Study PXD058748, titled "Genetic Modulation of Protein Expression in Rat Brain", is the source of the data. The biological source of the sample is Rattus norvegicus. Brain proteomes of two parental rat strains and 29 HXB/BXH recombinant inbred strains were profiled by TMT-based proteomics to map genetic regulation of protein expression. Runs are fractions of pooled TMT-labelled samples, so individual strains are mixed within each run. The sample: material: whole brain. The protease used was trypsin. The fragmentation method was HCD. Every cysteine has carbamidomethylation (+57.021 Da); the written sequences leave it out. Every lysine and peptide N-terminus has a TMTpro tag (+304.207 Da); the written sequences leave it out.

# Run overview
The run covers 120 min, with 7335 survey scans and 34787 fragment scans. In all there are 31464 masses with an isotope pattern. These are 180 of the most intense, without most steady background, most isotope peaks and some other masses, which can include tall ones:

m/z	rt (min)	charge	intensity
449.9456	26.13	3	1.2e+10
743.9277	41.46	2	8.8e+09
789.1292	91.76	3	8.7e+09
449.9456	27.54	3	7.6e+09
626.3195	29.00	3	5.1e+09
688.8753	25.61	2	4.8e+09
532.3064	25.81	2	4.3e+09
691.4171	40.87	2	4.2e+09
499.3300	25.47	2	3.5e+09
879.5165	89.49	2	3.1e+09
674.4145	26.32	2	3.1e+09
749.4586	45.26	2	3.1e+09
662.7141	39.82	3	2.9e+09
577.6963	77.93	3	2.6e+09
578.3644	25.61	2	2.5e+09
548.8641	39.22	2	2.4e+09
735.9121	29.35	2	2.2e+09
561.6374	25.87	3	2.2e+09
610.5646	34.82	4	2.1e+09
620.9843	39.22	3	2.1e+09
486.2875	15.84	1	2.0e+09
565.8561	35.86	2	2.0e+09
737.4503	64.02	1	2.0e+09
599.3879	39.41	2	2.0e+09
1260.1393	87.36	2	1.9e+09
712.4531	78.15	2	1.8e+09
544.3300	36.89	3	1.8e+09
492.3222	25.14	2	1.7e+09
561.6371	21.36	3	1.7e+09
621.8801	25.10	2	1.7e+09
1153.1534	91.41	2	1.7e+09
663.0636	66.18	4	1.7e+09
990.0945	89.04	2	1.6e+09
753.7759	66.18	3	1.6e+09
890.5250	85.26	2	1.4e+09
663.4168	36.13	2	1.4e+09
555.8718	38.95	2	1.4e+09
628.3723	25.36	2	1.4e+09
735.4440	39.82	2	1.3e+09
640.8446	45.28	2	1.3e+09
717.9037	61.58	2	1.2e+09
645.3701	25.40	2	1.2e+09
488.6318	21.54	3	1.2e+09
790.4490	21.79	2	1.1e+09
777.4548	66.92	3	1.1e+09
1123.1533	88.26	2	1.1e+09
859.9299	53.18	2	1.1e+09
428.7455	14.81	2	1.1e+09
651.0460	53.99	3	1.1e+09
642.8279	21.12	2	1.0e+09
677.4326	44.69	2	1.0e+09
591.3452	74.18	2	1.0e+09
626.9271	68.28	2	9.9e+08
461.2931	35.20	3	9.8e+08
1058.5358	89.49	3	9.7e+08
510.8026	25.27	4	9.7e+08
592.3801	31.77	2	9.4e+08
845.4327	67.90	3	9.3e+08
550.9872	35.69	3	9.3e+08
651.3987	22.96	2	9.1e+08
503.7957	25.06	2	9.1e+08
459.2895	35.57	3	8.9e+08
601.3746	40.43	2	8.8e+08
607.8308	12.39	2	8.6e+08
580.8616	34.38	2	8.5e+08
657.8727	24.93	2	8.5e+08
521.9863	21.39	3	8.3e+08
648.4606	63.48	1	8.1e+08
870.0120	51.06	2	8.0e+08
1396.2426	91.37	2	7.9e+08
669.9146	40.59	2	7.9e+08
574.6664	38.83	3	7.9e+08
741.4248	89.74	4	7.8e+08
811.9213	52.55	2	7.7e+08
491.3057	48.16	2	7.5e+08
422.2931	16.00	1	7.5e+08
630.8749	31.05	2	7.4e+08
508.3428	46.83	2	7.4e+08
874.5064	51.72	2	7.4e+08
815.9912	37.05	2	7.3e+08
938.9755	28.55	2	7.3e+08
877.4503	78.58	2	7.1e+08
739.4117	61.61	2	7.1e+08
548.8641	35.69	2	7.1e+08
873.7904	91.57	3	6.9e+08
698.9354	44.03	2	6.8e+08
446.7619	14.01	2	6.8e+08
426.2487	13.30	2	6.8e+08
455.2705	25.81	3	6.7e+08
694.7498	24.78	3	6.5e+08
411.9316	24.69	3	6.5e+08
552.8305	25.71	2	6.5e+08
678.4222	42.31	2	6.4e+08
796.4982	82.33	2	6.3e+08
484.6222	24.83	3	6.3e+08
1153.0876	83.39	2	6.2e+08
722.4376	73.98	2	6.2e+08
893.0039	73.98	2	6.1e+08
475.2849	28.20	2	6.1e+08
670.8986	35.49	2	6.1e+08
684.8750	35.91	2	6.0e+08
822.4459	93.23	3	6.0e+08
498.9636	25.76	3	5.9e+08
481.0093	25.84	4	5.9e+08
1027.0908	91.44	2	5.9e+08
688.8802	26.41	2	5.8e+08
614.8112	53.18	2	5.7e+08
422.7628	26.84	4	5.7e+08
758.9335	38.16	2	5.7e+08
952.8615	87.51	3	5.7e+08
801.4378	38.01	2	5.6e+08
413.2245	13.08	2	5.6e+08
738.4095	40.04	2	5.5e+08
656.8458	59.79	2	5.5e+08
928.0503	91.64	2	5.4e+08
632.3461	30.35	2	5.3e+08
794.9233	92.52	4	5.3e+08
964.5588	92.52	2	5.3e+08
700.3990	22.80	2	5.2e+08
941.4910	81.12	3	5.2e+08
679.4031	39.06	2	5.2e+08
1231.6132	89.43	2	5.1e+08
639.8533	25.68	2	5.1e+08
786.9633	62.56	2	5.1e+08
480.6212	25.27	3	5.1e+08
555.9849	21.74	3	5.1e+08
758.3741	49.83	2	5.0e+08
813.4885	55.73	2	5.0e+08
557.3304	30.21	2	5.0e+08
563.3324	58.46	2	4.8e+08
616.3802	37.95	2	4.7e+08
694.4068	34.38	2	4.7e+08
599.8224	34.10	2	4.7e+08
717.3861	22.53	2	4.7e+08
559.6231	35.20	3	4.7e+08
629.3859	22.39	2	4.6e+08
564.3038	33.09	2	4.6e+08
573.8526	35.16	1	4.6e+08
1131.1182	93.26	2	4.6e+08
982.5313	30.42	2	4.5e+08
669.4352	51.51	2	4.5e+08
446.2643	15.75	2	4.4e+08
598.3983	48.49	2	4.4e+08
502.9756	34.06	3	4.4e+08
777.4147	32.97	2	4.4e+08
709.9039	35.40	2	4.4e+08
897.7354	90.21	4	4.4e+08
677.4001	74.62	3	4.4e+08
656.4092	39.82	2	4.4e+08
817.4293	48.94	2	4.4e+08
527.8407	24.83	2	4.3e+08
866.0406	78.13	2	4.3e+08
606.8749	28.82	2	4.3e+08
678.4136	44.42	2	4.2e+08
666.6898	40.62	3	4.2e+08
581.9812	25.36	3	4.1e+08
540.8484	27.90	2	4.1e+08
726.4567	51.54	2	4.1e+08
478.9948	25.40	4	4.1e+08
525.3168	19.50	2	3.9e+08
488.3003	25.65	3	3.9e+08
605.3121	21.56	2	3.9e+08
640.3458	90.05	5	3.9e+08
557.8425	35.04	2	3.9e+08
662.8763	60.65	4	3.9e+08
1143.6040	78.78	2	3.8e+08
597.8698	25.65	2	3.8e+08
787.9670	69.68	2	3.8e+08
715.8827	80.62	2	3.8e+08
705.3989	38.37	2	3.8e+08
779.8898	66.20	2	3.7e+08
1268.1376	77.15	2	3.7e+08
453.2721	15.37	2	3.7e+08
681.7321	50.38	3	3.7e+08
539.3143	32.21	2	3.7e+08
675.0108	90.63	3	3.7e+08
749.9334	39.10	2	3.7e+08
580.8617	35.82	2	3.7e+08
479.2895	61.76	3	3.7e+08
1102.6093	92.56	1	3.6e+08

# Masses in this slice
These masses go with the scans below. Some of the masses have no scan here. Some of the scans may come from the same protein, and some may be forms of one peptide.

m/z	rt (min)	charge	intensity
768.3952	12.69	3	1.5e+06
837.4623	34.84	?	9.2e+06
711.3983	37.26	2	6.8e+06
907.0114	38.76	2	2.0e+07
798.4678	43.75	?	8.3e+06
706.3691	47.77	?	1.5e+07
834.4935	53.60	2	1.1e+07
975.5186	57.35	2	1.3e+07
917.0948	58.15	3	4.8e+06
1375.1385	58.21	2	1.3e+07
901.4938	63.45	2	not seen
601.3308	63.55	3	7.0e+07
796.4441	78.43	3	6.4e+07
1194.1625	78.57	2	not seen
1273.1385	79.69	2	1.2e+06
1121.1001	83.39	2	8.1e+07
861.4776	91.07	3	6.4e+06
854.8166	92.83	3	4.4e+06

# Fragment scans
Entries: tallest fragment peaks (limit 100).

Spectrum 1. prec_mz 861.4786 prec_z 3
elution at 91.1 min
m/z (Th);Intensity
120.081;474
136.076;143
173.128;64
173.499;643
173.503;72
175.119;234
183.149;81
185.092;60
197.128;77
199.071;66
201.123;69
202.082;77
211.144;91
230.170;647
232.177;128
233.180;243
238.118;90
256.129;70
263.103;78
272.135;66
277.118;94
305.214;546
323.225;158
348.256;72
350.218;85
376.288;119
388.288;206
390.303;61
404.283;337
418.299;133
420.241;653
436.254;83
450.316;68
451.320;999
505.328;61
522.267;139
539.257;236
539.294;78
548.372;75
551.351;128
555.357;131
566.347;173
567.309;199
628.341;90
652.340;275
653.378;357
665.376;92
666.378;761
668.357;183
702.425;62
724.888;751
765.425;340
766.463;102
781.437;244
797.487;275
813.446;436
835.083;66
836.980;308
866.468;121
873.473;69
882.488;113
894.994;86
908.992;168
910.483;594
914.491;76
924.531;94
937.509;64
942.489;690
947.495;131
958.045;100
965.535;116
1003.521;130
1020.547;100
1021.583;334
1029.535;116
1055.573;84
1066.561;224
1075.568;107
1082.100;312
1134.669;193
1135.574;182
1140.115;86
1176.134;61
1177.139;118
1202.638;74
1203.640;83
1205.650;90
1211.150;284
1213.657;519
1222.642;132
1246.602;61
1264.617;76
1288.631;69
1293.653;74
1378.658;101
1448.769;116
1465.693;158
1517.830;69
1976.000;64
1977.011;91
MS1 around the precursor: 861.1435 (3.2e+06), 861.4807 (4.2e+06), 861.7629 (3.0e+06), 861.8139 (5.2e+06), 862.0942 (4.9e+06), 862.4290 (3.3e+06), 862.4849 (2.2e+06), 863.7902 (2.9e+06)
Marked peaks: y1 = 451.320, y2 = 566.347, y3 = 653.378, y4 = 766.463, y6 = 924.531, y7 = 1021.583, y8 = 1134.669, y13++ = 836.980, y15++ = 958.045, y17++ = 1082.100, b1 = 420.241, b2 = 567.309, b3 = 668.357, b4 = 781.437, b5 = 910.483, b10 = 1448.769, b10++ = 724.888, b13++ = 873.473, b14++ = 908.992, b15++ = 965.535, b17++ = 1066.561, a5 = 882.488, internal PSA-H2O = 238.118, internal PSA = 256.129, internal PLRGD = 539.294, imm F = 120.081, whole tag = 305.214
Peptide call: DFTLEPLRGDLPSALSDK (confidence 99%)
Protein: non-specific serine/threonine protein kinase (Wnk2, A0A0G2KAS8)

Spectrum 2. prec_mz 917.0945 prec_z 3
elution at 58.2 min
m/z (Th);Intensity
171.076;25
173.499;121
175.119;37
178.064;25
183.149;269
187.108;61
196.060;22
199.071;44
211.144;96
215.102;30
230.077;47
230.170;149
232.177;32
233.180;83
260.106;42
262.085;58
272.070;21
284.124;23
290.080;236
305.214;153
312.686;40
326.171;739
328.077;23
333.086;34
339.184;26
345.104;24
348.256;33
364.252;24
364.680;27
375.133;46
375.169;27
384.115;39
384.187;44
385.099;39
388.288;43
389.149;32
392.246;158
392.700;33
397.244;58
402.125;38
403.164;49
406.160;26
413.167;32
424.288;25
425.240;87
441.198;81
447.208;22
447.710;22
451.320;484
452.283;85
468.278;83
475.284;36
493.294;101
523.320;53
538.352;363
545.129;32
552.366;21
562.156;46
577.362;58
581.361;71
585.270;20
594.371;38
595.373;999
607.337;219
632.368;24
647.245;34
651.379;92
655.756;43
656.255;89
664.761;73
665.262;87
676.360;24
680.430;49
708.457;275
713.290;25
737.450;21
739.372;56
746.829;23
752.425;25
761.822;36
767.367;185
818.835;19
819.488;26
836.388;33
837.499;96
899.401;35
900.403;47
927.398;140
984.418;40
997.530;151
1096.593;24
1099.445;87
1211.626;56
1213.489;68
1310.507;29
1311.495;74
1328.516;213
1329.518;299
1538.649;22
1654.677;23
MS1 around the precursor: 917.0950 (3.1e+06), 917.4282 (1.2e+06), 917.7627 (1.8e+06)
Marked peaks: y1 = 451.320, y2 = 538.352, y3 = 595.373, y4 = 708.457, y5 = 837.499, y6 = 997.530, y7 = 1096.593, y8 = 1211.626, b1 = 392.246, b2 = 493.294, b3 = 607.337, b4 = 767.367, b5 = 927.398, b6 = 984.418, b7 = 1099.445, b8 = 1213.489, b9 = 1328.516, b11 = 1538.649, y3-H2O = 577.362, y5-H2O = 819.488, b2-H2O = 475.284, b9-H2O = 1310.507, b9-NH3 = 1311.495, a1 = 364.252, a4 = 739.372, a5 = 899.401, internal PI-CO = 183.149, internal DV-CO = 187.108, internal PI = 211.144, internal DV = 215.102, internal DN = 230.077, internal VC = 260.106, internal CE-CO = 262.085, internal CE-H2O = 272.070, internal CE = 290.080, internal DPI = 326.171, internal CGD = 333.086, internal DND = 345.104, internal DVC = 375.133, internal VCE = 389.149, internal GDND = 402.125, internal CEI = 403.164, internal PIDV = 425.240, internal DPID = 441.198, internal PIDVC = 585.270, whole tag = 305.214, b9 13C = 1329.518
Peptide call: STNCCGDNDPIDVCEIGSK (confidence 99%)
Protein: inorganic diphosphatase (Ppa2, D4A830)

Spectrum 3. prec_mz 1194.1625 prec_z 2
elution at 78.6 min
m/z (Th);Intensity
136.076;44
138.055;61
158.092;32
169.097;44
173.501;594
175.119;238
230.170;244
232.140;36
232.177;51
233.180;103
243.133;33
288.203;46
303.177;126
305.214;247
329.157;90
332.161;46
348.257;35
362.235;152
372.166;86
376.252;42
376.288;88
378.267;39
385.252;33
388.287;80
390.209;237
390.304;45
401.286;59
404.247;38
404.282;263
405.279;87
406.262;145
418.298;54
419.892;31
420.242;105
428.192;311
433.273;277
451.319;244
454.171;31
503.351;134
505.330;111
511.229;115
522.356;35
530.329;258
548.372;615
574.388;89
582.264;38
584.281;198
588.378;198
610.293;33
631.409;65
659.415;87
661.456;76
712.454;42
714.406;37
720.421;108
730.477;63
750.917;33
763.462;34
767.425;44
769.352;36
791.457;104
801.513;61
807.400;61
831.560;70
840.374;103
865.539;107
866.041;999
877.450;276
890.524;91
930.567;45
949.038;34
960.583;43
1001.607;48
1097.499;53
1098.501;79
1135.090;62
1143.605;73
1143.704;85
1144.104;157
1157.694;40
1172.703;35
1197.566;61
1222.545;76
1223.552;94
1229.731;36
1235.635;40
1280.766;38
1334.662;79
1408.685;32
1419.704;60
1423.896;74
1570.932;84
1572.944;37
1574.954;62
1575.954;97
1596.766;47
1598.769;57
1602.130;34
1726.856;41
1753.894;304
Marked peaks: y1 = 451.319, y2 = 548.372, y3 = 661.456, y5 = 831.560, b1 = 362.235, b2 = 433.273, b3 = 530.329, b5 = 714.406, b11 = 1419.704, b13++ = 807.400, b14 = 1726.856, b13-NH3 = 1596.766, a2 = 405.279, whole tag = 305.214
Peptide call: GAPPSSNIEDFHGLLPK (confidence 99%)
Protein: Matrin-3 (Matr3, P43244)

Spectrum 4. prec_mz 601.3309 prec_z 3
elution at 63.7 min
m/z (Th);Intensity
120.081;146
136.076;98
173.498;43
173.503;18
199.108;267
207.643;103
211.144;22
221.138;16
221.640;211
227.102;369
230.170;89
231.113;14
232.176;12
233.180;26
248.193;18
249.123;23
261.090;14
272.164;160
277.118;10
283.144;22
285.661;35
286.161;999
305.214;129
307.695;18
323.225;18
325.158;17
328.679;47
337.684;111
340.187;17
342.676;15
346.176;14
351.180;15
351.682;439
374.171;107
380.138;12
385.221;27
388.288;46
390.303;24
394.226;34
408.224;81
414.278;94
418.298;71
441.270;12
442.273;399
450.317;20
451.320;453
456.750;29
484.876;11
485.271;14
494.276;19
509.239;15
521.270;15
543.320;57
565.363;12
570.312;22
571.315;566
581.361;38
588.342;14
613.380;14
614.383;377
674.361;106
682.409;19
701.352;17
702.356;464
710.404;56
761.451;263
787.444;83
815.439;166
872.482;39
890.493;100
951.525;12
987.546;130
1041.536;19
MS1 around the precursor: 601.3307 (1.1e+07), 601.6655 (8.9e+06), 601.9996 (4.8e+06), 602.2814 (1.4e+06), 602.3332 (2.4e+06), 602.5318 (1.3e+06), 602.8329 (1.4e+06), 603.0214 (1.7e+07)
Marked peaks: y1 = 451.320, y2 = 614.383, y2++ = 307.695, y3 = 761.451, y4 = 890.493, y5 = 987.546, y5++ = 494.276, b1 = 442.273, b1++ = 221.640, b2 = 571.315, b2++ = 286.161, b3 = 702.356, b3++ = 351.682, b4 = 815.439, b4++ = 408.224, b5++ = 456.750, b6 = 1041.536, b6++ = 521.270, y4-H2O = 872.482, y5-H2O++ = 485.271, b3-H2O++ = 342.676, a1 = 414.278, a2 = 543.320, a3 = 674.361, a4 = 787.444, internal PE-CO = 199.108, internal LP = 211.144, internal PE = 227.102, internal EF-CO = 249.123, internal EM = 261.090, internal EF = 277.118, internal LPE = 340.187, internal PEF = 374.171, imm F = 120.081, imm Y = 136.076, whole tag = 305.214
Peptide call: HEMLPEFYK (confidence 99%)
Protein: Cullin-associated NEDD8-dissociated protein 1 (Cand1, P97536)

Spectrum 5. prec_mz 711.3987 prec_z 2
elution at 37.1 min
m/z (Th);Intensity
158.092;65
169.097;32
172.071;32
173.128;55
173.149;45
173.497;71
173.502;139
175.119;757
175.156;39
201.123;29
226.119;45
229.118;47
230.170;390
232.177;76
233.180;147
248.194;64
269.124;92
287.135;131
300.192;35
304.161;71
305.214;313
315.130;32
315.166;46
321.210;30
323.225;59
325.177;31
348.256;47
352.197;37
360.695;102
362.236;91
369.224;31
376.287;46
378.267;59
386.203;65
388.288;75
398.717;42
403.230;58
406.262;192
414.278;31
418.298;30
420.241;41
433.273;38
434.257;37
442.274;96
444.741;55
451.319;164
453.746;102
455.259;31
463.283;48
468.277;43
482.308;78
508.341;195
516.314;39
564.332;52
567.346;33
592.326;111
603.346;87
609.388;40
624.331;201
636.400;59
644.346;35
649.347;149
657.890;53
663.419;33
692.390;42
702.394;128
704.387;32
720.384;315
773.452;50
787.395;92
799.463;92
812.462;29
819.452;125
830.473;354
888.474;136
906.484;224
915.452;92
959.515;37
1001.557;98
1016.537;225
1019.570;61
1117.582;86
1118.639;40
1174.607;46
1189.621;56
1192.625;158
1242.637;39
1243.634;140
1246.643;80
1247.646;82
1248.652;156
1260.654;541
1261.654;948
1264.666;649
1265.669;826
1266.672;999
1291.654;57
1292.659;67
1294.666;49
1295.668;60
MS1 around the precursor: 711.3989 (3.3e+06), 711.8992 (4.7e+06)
Marked peaks: y1 = 175.119, y2 = 304.161, y3 = 403.230, y4 = 516.314, y5 = 603.346, y7 = 773.452, y8 = 830.473, y9 = 959.515, y10 = 1016.537, b1 = 406.262, b2 = 463.283, b3 = 592.326, b4 = 649.347, b5 = 720.384, b6 = 819.452, b7 = 906.484, b8 = 1019.570, b9 = 1118.639, y1-NH3 = 158.092, y2-NH3 = 287.135, y3-NH3 = 386.203, y8-H2O = 812.462, b7-H2O = 888.474, b8-H2O = 1001.557, a1 = 378.267, a3 = 564.332, a5 = 692.390, precursor-H2O++ = 702.394, internal VSL = 300.192, internal GEGA = 315.130, internal GAVS = 315.166, whole tag = 305.214
Peptide call: TGEGAVSLVER (confidence 99%)
Protein: Anaphase-promoting complex subunit 5 (Anapc5, A1L1K3)

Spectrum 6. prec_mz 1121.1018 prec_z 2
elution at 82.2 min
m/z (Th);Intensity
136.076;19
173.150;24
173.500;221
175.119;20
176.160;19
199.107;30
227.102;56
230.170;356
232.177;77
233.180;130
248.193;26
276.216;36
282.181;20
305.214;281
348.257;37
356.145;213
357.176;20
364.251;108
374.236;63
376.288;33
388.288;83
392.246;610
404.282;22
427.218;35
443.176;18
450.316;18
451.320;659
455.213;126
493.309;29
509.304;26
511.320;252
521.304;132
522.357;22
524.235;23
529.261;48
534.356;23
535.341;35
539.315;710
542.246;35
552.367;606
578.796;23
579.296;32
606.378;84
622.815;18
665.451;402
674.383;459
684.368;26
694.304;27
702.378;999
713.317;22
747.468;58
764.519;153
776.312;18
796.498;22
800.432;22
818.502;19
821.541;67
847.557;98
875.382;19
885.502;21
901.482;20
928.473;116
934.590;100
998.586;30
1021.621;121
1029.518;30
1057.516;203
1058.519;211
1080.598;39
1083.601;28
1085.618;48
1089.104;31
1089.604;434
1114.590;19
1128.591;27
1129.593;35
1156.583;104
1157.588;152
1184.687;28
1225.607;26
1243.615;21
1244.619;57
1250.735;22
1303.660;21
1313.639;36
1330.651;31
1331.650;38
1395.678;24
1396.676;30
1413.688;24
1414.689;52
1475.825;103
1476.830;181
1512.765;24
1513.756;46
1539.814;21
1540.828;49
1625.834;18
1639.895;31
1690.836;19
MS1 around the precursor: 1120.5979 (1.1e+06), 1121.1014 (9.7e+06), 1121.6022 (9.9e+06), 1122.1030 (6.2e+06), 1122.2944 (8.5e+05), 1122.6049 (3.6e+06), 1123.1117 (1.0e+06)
Marked peaks: y1 = 451.320, y2 = 552.367, y3 = 665.451, y4 = 764.519, y6 = 998.586, y7 = 1085.618, y8 = 1184.687, y11 = 1539.814, b1 = 392.246, b2 = 539.315, b3 = 702.378, b5 = 928.473, b6 = 1057.516, b7 = 1156.583, b8 = 1243.615, b9 = 1330.651, y2-H2O = 534.356, y2-NH3 = 535.341, y5-CH4SO = 847.557, y6-CH4SO = 934.590, y7-CH4SO = 1021.621, y11-CH4SO = 1475.825, b2-H2O = 521.304, b3-H2O = 684.368, b8-H2O = 1225.607, b10-CH4SO = 1413.688, b12-CH4SO = 1625.834, a1 = 364.251, a2 = 511.320, a3 = 674.383, a6 = 1029.518, a7 = 1128.591, precursor-CH4SO++ = 1089.104, internal PE-CO = 199.107, internal PE = 227.102, internal PEE = 356.145, internal PEEV = 455.213, internal PEEVS = 542.246, imm Y = 136.076, whole tag = 305.214, b6 13C = 1058.519, a7 13C = 1129.593, b9 13C = 1331.650, y11-CH4SO 13C = 1476.830
Peptide call: SFYPEEVSSM(ox)VLTK (confidence 99%)
Protein: Heat shock cognate 71 kDa protein (Hspa8, P63018)

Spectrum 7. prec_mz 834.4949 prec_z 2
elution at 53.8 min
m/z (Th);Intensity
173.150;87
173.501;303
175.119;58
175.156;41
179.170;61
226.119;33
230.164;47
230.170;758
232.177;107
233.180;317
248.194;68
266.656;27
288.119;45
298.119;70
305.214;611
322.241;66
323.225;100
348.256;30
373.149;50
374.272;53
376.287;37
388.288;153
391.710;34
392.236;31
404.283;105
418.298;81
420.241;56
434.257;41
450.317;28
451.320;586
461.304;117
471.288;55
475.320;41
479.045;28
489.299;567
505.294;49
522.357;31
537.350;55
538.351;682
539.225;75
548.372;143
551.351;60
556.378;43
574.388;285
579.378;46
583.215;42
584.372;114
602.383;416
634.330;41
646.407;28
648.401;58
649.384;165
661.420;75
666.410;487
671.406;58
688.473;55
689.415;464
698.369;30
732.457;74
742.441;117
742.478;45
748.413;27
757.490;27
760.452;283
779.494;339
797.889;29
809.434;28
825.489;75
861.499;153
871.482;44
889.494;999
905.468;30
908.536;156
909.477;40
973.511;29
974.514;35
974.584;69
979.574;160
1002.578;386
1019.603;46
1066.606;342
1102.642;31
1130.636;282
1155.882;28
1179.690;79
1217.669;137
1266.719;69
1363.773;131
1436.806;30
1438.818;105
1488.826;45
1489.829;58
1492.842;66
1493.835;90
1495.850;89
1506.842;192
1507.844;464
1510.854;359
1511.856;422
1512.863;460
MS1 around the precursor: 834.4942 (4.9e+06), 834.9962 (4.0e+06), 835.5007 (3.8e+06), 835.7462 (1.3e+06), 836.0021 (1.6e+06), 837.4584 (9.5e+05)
Marked peaks: y1 = 451.320, y2 = 538.351, y3 = 666.410, y4 = 779.494, y5 = 908.536, y6 = 979.574, y7 = 1066.606, y8 = 1179.690, y9 = 1266.719, b2 = 489.299, b3 = 602.383, b4 = 689.415, b5 = 760.452, b6 = 889.494, b7 = 1002.578, b8 = 1130.636, b9 = 1217.669, y3-H2O = 648.401, y3-NH3 = 649.384, b2-H2O = 471.288, b3-H2O = 584.372, b4-H2O = 671.406, b5-H2O = 742.441, b6-H2O = 871.482, a1 = 374.272, a2 = 461.304, a3 = 574.388, a4 = 661.420, a5 = 732.457, a6 = 861.499, a7 = 974.584, a8 = 1102.642, precursor-H2O++ = 825.489, internal SAE = 288.119, whole tag = 305.214
Peptide call: PSLSAEIQSK (confidence 90%)

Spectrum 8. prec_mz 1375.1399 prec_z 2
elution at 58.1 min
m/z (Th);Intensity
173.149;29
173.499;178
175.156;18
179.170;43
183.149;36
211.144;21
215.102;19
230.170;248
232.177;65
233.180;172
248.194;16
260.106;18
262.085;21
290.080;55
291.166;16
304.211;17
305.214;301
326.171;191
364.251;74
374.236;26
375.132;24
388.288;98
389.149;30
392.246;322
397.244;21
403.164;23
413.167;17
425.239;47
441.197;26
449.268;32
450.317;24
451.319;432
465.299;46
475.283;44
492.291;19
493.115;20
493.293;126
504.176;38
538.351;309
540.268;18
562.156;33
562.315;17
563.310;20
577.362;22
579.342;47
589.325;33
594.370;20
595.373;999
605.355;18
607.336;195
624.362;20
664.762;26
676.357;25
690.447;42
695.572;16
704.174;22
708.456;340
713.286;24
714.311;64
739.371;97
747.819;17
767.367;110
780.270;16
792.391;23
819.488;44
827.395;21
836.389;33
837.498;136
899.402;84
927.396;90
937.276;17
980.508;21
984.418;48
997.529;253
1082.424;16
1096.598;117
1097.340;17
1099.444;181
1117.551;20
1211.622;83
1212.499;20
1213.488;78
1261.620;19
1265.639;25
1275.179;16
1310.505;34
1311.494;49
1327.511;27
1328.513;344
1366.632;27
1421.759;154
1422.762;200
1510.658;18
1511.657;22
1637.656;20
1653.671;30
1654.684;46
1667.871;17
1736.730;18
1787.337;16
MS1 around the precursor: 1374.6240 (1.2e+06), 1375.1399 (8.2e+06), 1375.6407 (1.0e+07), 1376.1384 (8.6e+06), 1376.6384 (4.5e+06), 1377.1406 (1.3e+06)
Same neutral mass as scan 2, at another charge and at about the same time. The peaks in common include scan 2's y1, y2, y3, y4, y5, y6, y7 and y8.
Marked peaks: y1 = 451.319, y2 = 538.351, y3 = 595.373, y4 = 708.456, y5 = 837.498, y6 = 997.529, y7 = 1096.598, y8 = 1211.622, y10 = 1421.759, b1 = 392.246, b2 = 493.293, b3 = 607.336, b4 = 767.367, b5 = 927.396, b6 = 984.418, b7 = 1099.444, b8 = 1213.488, b9 = 1328.513, b12 = 1653.671, y3-H2O = 577.362, y4-H2O = 690.447, y5-H2O = 819.488, y6-NH3 = 980.508, b2-H2O = 475.283, b3-H2O = 589.325, b7-NH3 = 1082.424, b9-H2O = 1310.505, b9-NH3 = 1311.494, a1 = 364.251, a2 = 465.299, a3 = 579.342, a4 = 739.371, a5 = 899.402, precursor-NH3++ = 1366.632, internal PI-CO = 183.149, internal PI = 211.144, internal DV = 215.102, internal VC = 260.106, internal CE-CO = 262.085, internal CE = 290.080, internal DPI = 326.171, internal DVC = 375.132, internal VCE = 389.149, internal CEI = 403.164, internal PIDV = 425.239, internal DPID = 441.197, internal CCGD = 493.115, internal DVCE = 504.176, internal PIDVCE = 714.311, whole tag = 305.214, y10 13C = 1422.762, b12 13C = 1654.684
Peptide call: STNCCGDNDPIDVCEIGSK (confidence 99%)
Protein: inorganic diphosphatase (Ppa2, D4A830)

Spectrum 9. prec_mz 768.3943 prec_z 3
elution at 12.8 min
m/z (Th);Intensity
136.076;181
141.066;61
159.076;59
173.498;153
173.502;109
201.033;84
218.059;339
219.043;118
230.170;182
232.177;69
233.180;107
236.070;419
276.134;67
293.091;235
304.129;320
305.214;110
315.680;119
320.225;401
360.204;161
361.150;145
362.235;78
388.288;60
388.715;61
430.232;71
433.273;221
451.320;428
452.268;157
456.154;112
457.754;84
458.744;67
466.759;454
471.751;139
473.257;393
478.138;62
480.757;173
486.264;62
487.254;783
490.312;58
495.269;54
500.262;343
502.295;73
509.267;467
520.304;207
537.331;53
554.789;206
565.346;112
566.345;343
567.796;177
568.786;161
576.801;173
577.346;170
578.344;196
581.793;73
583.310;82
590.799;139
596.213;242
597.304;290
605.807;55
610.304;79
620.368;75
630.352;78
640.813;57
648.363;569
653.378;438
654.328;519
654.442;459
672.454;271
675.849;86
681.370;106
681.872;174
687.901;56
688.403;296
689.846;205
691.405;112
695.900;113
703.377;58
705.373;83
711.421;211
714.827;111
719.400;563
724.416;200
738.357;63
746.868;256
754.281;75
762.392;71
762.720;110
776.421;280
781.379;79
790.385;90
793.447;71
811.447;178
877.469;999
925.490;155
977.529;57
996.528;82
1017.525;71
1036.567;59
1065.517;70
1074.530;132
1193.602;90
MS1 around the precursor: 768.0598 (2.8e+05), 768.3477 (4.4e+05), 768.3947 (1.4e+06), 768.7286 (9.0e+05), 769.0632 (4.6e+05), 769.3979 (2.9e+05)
Marked peaks: y1 = 451.320, y2 = 566.345, y3 = 653.378, y4 = 724.416, y5 = 811.447, y6 = 925.490, y7 = 996.528, b3 = 691.405, b6 = 977.529, b8 = 1193.602, b8++ = 597.304, b9++ = 654.328, b10++ = 689.846, b11++ = 746.868, b12++ = 790.385, b6-NH3++ = 480.757, b11-NH3++ = 738.357, b12-H2O++ = 781.379, precursor-H2O+++ = 762.392, precursor-NH3+++ = 762.720, whole tag = 305.214
Peptide call: RTETANSENANSASDK (confidence 99%)
Protein: BEN domain containing 6 (Bend6, A0A0G2K369)

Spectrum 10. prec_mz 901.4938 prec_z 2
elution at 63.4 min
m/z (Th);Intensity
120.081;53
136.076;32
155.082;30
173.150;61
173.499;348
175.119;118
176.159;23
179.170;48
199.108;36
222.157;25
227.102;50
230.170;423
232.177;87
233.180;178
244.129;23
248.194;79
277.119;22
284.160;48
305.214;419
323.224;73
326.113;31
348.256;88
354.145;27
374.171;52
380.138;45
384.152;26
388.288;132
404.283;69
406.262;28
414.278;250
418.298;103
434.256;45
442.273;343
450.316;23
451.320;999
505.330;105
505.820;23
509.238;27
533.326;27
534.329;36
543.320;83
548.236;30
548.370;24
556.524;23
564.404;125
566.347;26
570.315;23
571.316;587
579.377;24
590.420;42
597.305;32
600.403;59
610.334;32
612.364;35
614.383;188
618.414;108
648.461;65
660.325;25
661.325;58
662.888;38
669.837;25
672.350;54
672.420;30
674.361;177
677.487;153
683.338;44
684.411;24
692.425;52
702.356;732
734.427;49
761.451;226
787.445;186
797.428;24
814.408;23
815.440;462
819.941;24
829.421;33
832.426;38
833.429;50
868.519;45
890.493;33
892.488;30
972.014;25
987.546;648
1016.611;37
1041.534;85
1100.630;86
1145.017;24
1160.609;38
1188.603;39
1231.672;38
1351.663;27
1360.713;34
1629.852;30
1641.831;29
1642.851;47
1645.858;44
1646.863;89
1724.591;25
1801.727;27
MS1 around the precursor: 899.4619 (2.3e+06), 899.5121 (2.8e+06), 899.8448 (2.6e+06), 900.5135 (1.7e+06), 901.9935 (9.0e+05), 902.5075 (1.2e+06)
The same neutral mass as scan 4, in a different charge state and at about the same time. The peaks in common include scan 4's b3, b4, b6, y1, y2, y3, y4 and y5.
Marked peaks: y1 = 451.320, y2 = 614.383, y3 = 761.451, y4 = 890.493, y5 = 987.546, y6 = 1100.630, y7 = 1231.672, y8 = 1360.713, b1 = 442.273, b2 = 571.316, b3 = 702.356, b4 = 815.440, b6 = 1041.534, b7 = 1188.603, b8 = 1351.663, y8-NH3++ = 672.350, b4-H2O = 797.428, a1 = 414.278, a2 = 543.320, a3 = 674.361, a4 = 787.445, a7 = 1160.609, precursor-H2O++ = 892.488, internal PE-CO = 199.108, internal PE = 227.102, internal EF = 277.119, internal EML = 374.171, imm F = 120.081, imm Y = 136.076, whole tag = 305.214
Peptide call: HEMLPEFYK (confidence 99%)
Protein: Cullin-associated NEDD8-dissociated protein 1 (Cand1, P97536)

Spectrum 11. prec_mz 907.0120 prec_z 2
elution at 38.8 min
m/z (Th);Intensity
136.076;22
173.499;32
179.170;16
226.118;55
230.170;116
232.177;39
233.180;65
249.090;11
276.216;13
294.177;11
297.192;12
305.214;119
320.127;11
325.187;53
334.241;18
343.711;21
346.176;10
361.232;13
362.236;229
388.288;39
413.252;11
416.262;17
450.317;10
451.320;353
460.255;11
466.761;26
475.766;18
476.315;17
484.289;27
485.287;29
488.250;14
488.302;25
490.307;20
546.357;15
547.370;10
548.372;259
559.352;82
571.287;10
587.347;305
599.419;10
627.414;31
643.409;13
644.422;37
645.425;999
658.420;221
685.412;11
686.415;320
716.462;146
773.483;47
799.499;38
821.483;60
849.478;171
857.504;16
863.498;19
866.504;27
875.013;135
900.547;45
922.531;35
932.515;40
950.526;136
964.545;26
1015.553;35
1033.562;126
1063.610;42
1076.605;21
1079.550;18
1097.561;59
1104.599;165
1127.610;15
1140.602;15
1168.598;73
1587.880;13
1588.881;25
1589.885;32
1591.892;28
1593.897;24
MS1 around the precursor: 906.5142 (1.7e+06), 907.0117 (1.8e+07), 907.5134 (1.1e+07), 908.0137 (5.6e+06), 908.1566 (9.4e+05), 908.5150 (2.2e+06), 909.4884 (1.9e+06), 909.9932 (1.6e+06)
Marked peaks: y1 = 451.320, y2 = 548.372, y3 = 645.425, y4 = 716.462, y5 = 863.498, y6 = 964.545, y7 = 1127.610, b1 = 362.236, b3 = 587.347, b4 = 686.415, b5 = 849.478, b6 = 950.526, b7 = 1097.561, b8 = 1168.598, y3-H2O = 627.414, y5-CH4SO = 799.499, y6-CH4SO = 900.547, y7-CH4SO = 1063.610, b6-H2O = 932.515, b7-CH4SO = 1033.562, b7-H2O = 1079.550, b8-CH4SO = 1104.599, a1 = 334.241, a3 = 559.352, a4 = 658.420, a5 = 821.483, a6 = 922.531, a8 = 1140.602, precursor-CH4SO++ = 875.013, internal PQ = 226.118, internal TM(ox) = 249.090, internal TM(ox)A = 320.127, internal PQV = 325.187, internal PQVY = 488.250, imm Y = 136.076, whole tag = 305.214
Peptide call: GPQVYTM(ox)APPK (confidence 99%)
Protein: Ig gamma-2A chain C region (Igg-2a, P20760)

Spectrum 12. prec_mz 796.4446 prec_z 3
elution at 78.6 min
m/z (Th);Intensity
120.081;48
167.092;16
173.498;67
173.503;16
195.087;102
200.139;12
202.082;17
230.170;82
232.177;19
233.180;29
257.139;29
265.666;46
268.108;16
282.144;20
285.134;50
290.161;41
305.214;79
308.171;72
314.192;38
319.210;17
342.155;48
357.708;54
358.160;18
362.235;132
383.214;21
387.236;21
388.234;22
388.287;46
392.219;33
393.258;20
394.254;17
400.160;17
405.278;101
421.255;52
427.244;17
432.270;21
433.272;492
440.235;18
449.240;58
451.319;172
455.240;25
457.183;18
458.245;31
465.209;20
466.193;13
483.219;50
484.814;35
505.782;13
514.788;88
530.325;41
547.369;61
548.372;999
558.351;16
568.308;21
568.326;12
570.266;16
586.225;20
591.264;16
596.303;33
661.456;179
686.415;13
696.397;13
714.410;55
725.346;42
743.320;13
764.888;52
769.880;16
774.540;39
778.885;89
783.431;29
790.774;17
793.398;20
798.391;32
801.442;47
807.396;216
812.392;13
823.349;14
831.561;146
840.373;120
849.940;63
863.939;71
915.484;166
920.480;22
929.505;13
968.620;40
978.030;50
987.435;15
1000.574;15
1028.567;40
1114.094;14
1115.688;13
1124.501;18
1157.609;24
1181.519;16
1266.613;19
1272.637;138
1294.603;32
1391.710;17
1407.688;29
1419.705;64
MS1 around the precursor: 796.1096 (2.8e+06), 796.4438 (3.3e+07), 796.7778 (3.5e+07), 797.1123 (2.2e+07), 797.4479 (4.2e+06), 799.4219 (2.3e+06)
The same neutral mass as scan 3, at another charge and at about the same time. Shared peaks include that scan's b3, b5, b11, b13++, y1, y2, y3 and y5.
Marked peaks: y1 = 451.319, y2 = 548.372, y3 = 661.456, y4 = 774.540, y5 = 831.561, y6 = 968.620, y6++ = 484.814, y7 = 1115.688, y7++ = 558.351, y14++ = 929.505, y15++ = 978.030, b1 = 362.235, b2 = 433.272, b3 = 530.325, b5 = 714.410, b6 = 801.442, b7 = 915.484, b8 = 1028.567, b9 = 1157.609, b10 = 1272.637, b11 = 1419.705, b12++ = 778.885, b13++ = 807.396, b14++ = 863.939, b15++ = 920.480, b5-H2O = 696.397, b6-H2O = 783.431, b12-H2O++ = 769.880, b13-H2O++ = 798.391, a2 = 405.278, a5 = 686.415, a8 = 1000.574, a11 = 1391.710, precursor-NH3+++ = 790.774, internal HG-CO = 167.092, internal HG = 195.087, internal SN = 202.082, internal FH-CO = 257.139, internal PPS = 282.144, internal FH = 285.134, internal HGL = 308.171, internal FHG = 342.155, internal IED = 358.160, internal DFH = 400.160, internal HGLL = 421.255, internal FHGL = 455.240, internal DFHG = 457.183, internal PPSSN = 483.219, internal PPSSNI = 596.303, imm F = 120.081, whole tag = 305.214
Peptide call: GAPPSSNIEDFHGLLPK (confidence 99%)
Protein: Matrin-3 (Matr3, P43244)

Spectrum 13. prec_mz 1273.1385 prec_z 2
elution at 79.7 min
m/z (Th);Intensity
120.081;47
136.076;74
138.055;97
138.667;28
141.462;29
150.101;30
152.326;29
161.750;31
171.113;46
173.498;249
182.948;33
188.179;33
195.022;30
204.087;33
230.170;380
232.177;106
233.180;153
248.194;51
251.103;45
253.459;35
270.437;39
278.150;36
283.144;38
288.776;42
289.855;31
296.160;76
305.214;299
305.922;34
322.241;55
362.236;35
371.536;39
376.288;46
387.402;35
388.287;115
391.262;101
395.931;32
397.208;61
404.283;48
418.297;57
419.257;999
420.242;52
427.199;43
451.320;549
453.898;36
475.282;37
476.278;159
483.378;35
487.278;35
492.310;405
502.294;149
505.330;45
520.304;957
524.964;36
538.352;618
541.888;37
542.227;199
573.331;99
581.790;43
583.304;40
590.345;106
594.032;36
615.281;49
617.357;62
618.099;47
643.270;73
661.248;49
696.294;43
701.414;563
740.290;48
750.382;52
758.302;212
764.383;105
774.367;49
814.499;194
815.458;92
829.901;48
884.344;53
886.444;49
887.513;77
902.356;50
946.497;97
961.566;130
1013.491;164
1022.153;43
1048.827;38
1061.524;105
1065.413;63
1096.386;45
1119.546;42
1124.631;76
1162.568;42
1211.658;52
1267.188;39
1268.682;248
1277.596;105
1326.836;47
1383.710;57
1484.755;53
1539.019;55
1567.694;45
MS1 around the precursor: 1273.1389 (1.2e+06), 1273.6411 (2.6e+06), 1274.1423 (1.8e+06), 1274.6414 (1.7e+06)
Marked peaks: y1 = 451.320, y2 = 538.352, y3 = 701.414, y4 = 814.499, y5 = 961.566, y6 = 1124.631, y7 = 1211.658, y8 = 1268.682, y9 = 1383.710, y10 = 1484.755, y15++ = 1013.491, b1 = 419.257, b2 = 520.304, b3 = 617.357, b5 = 815.458, b6 = 946.497, b7 = 1061.524, b8 = 1162.568, b9 = 1277.596, b2-H2O = 502.294, b12-NH3 = 1567.694, a1 = 391.262, a2 = 492.310, internal SY = 251.103, internal TPP-H2O = 278.150, internal TPP = 296.160, internal TPPT = 397.208, internal PPTM = 427.199, internal PPTMD = 542.227, internal PPTMDT = 643.270, internal PTMDTD = 661.248, imm F = 120.081, imm Y = 136.076, whole tag = 305.214
Peptide call: NTPPTMDTDGSYFLYSK (confidence 99%)
Protein: Ig gamma-2A chain C region (Igg-2a, P20760) (or a close relative)

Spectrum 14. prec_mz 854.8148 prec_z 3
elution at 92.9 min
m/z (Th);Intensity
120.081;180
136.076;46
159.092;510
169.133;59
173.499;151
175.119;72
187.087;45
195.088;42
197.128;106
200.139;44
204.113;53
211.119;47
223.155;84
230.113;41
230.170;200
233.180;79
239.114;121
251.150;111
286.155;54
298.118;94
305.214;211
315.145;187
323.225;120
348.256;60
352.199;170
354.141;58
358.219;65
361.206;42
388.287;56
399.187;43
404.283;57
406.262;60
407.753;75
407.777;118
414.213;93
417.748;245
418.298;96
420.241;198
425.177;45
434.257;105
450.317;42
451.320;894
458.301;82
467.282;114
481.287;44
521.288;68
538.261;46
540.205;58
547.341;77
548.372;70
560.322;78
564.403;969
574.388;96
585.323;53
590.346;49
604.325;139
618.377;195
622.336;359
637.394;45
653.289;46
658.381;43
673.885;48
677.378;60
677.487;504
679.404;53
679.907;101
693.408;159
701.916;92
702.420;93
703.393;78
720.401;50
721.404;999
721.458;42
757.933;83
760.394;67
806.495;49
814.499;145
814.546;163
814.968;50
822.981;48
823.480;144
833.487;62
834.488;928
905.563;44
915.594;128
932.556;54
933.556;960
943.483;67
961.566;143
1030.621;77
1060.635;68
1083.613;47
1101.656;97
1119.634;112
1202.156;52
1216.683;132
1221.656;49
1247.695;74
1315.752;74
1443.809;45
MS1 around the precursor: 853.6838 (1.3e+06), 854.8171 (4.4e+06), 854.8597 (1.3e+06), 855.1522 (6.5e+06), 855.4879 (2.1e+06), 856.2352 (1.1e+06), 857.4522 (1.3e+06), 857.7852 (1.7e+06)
Marked peaks: y1 = 451.320, y2 = 564.403, y3 = 677.487, y4 = 814.546, y4++ = 407.777, y5 = 915.594, y5++ = 458.301, y6 = 1030.621, y7 = 1101.656, y8 = 1216.683, y9 = 1315.752, y9++ = 658.381, y10 = 1443.809, b1 = 420.241, b2 = 521.288, b3 = 622.336, b4 = 721.404, b5 = 834.488, b6 = 933.556, b7 = 1119.634, b8 = 1247.695, b14++ = 943.483, b3-H2O = 604.325, b4-H2O = 703.393, a4 = 693.408, a5 = 806.495, a6 = 905.563, internal TH-CO = 211.119, internal HL-CO = 223.155, internal TH = 239.114, internal HL = 251.150, internal VW = 286.155, internal WQ = 315.145, internal THL = 352.199, internal DTH = 354.141, internal VWQ = 414.213, internal ADTH = 425.177, imm W = 159.092, whole tag = 305.214
Peptide call: DTTVIVWQVDADTHLLK (confidence 99%)
Protein: WD repeat-containing protein 26 (Wdr26, F1LTR1)

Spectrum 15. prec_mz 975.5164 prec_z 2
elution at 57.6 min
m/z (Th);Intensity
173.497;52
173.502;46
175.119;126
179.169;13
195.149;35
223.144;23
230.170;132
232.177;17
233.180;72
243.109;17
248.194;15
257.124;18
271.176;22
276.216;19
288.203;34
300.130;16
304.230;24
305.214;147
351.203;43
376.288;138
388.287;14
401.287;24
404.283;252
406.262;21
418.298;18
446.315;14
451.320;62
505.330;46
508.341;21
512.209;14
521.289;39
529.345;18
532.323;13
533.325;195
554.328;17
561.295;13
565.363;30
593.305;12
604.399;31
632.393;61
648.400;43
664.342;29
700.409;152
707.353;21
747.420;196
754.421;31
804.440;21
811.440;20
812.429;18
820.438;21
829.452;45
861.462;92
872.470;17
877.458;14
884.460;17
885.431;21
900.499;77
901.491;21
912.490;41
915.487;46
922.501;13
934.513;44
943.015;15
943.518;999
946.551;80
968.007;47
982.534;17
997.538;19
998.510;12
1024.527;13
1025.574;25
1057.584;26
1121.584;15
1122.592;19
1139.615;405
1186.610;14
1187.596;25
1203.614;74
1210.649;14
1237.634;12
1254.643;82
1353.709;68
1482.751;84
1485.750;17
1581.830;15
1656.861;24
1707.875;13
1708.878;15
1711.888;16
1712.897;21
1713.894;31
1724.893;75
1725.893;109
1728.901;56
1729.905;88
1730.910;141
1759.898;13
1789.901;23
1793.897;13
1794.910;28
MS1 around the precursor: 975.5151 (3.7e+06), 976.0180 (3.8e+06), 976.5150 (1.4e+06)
Marked peaks: y1 = 175.119, y2 = 288.203, y3 = 401.287, y4 = 529.345, y7 = 700.409, y8 = 829.452, y12 = 1203.614, b1 = 404.283, b2 = 533.325, b3 = 632.393, b4 = 747.420, b5 = 804.440, b6 = 861.462, b8 = 1121.584, y2-NH3 = 271.176, y8-H2O = 811.440, y8-NH3 = 812.429, y9-CH4SO = 912.490, y10-CH4SO = 1025.574, y12-CH4SO = 1139.615, y12-H2O++ = 593.305, y13-CH4SO = 1254.643, y14-CH4SO = 1353.709, y15-CH4SO = 1482.751, b8-CH4SO = 1057.584, b13-CH4SO = 1485.750, a1 = 376.288, a2 = 505.330, a3 = 604.399, precursor-CH4SO++ = 943.518, internal GGQ = 243.109, internal GGGQ = 300.130, whole tag = 305.214, b8 13C = 1122.592
Peptide call: VEVDGGIM(ox)EGGGQILR (confidence 99%)
Protein: RNA 3'-terminal phosphate cyclase (Rtca, A0A8I6AF49)
Probably mixed in: TDEGLGFNVM(ox)GGK, charge 2, m/z 975.02; its peaks: y1 = 451.320, y2 = 508.341, b2 = 521.289, y3 = 565.363, b4 = 707.353, b5 = 820.438, b6 = 877.458, b7 = 1024.527, b9 = 1237.634

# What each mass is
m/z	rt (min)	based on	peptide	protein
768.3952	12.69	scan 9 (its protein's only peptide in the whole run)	RTETANSENANSASDK	Bend6 (rests on one peptide)
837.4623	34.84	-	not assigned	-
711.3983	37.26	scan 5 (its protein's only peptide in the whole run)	TGEGAVSLVER	Anapc5 (rests on one peptide)
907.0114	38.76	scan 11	GPQVYTM(ox)APPK	Igg-2a
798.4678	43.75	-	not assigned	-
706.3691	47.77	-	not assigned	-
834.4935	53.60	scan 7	PSLSAEIQSK	-
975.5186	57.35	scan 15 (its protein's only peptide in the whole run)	VEVDGGIM(ox)EGGGQILR	Rtca (rests on one peptide)
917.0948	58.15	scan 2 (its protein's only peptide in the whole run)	STNCCGDNDPIDVCEIGSK	Ppa2 (rests on one peptide)
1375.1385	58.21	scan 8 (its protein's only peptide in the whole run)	STNCCGDNDPIDVCEIGSK	Ppa2 (rests on one peptide)
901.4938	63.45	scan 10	HEMLPEFYK	Cand1
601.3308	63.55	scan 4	HEMLPEFYK	Cand1
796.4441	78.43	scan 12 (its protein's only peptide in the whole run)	GAPPSSNIEDFHGLLPK	Matr3 (rests on one peptide)
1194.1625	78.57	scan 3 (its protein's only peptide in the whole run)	GAPPSSNIEDFHGLLPK	Matr3 (rests on one peptide)
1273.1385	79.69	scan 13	NTPPTMDTDGSYFLYSK	Igg-2a (or a close relative)
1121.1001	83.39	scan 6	SFYPEEVSSM(ox)VLTK	Hspa8
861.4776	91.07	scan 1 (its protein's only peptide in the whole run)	DFTLEPLRGDLPSALSDK	Wnk2 (rests on one peptide)
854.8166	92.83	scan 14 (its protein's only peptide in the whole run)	DTTVIVWQVDADTHLLK	Wdr26 (rests on one peptide)

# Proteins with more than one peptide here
- Scans 11 and 13: 2 peptides of Ig gamma-2A chain C region (Igg-2a, P20760). These scans cover residues 220-230 and 268-284 of its 322 residues. 1 of the peptides could also come from a close relative.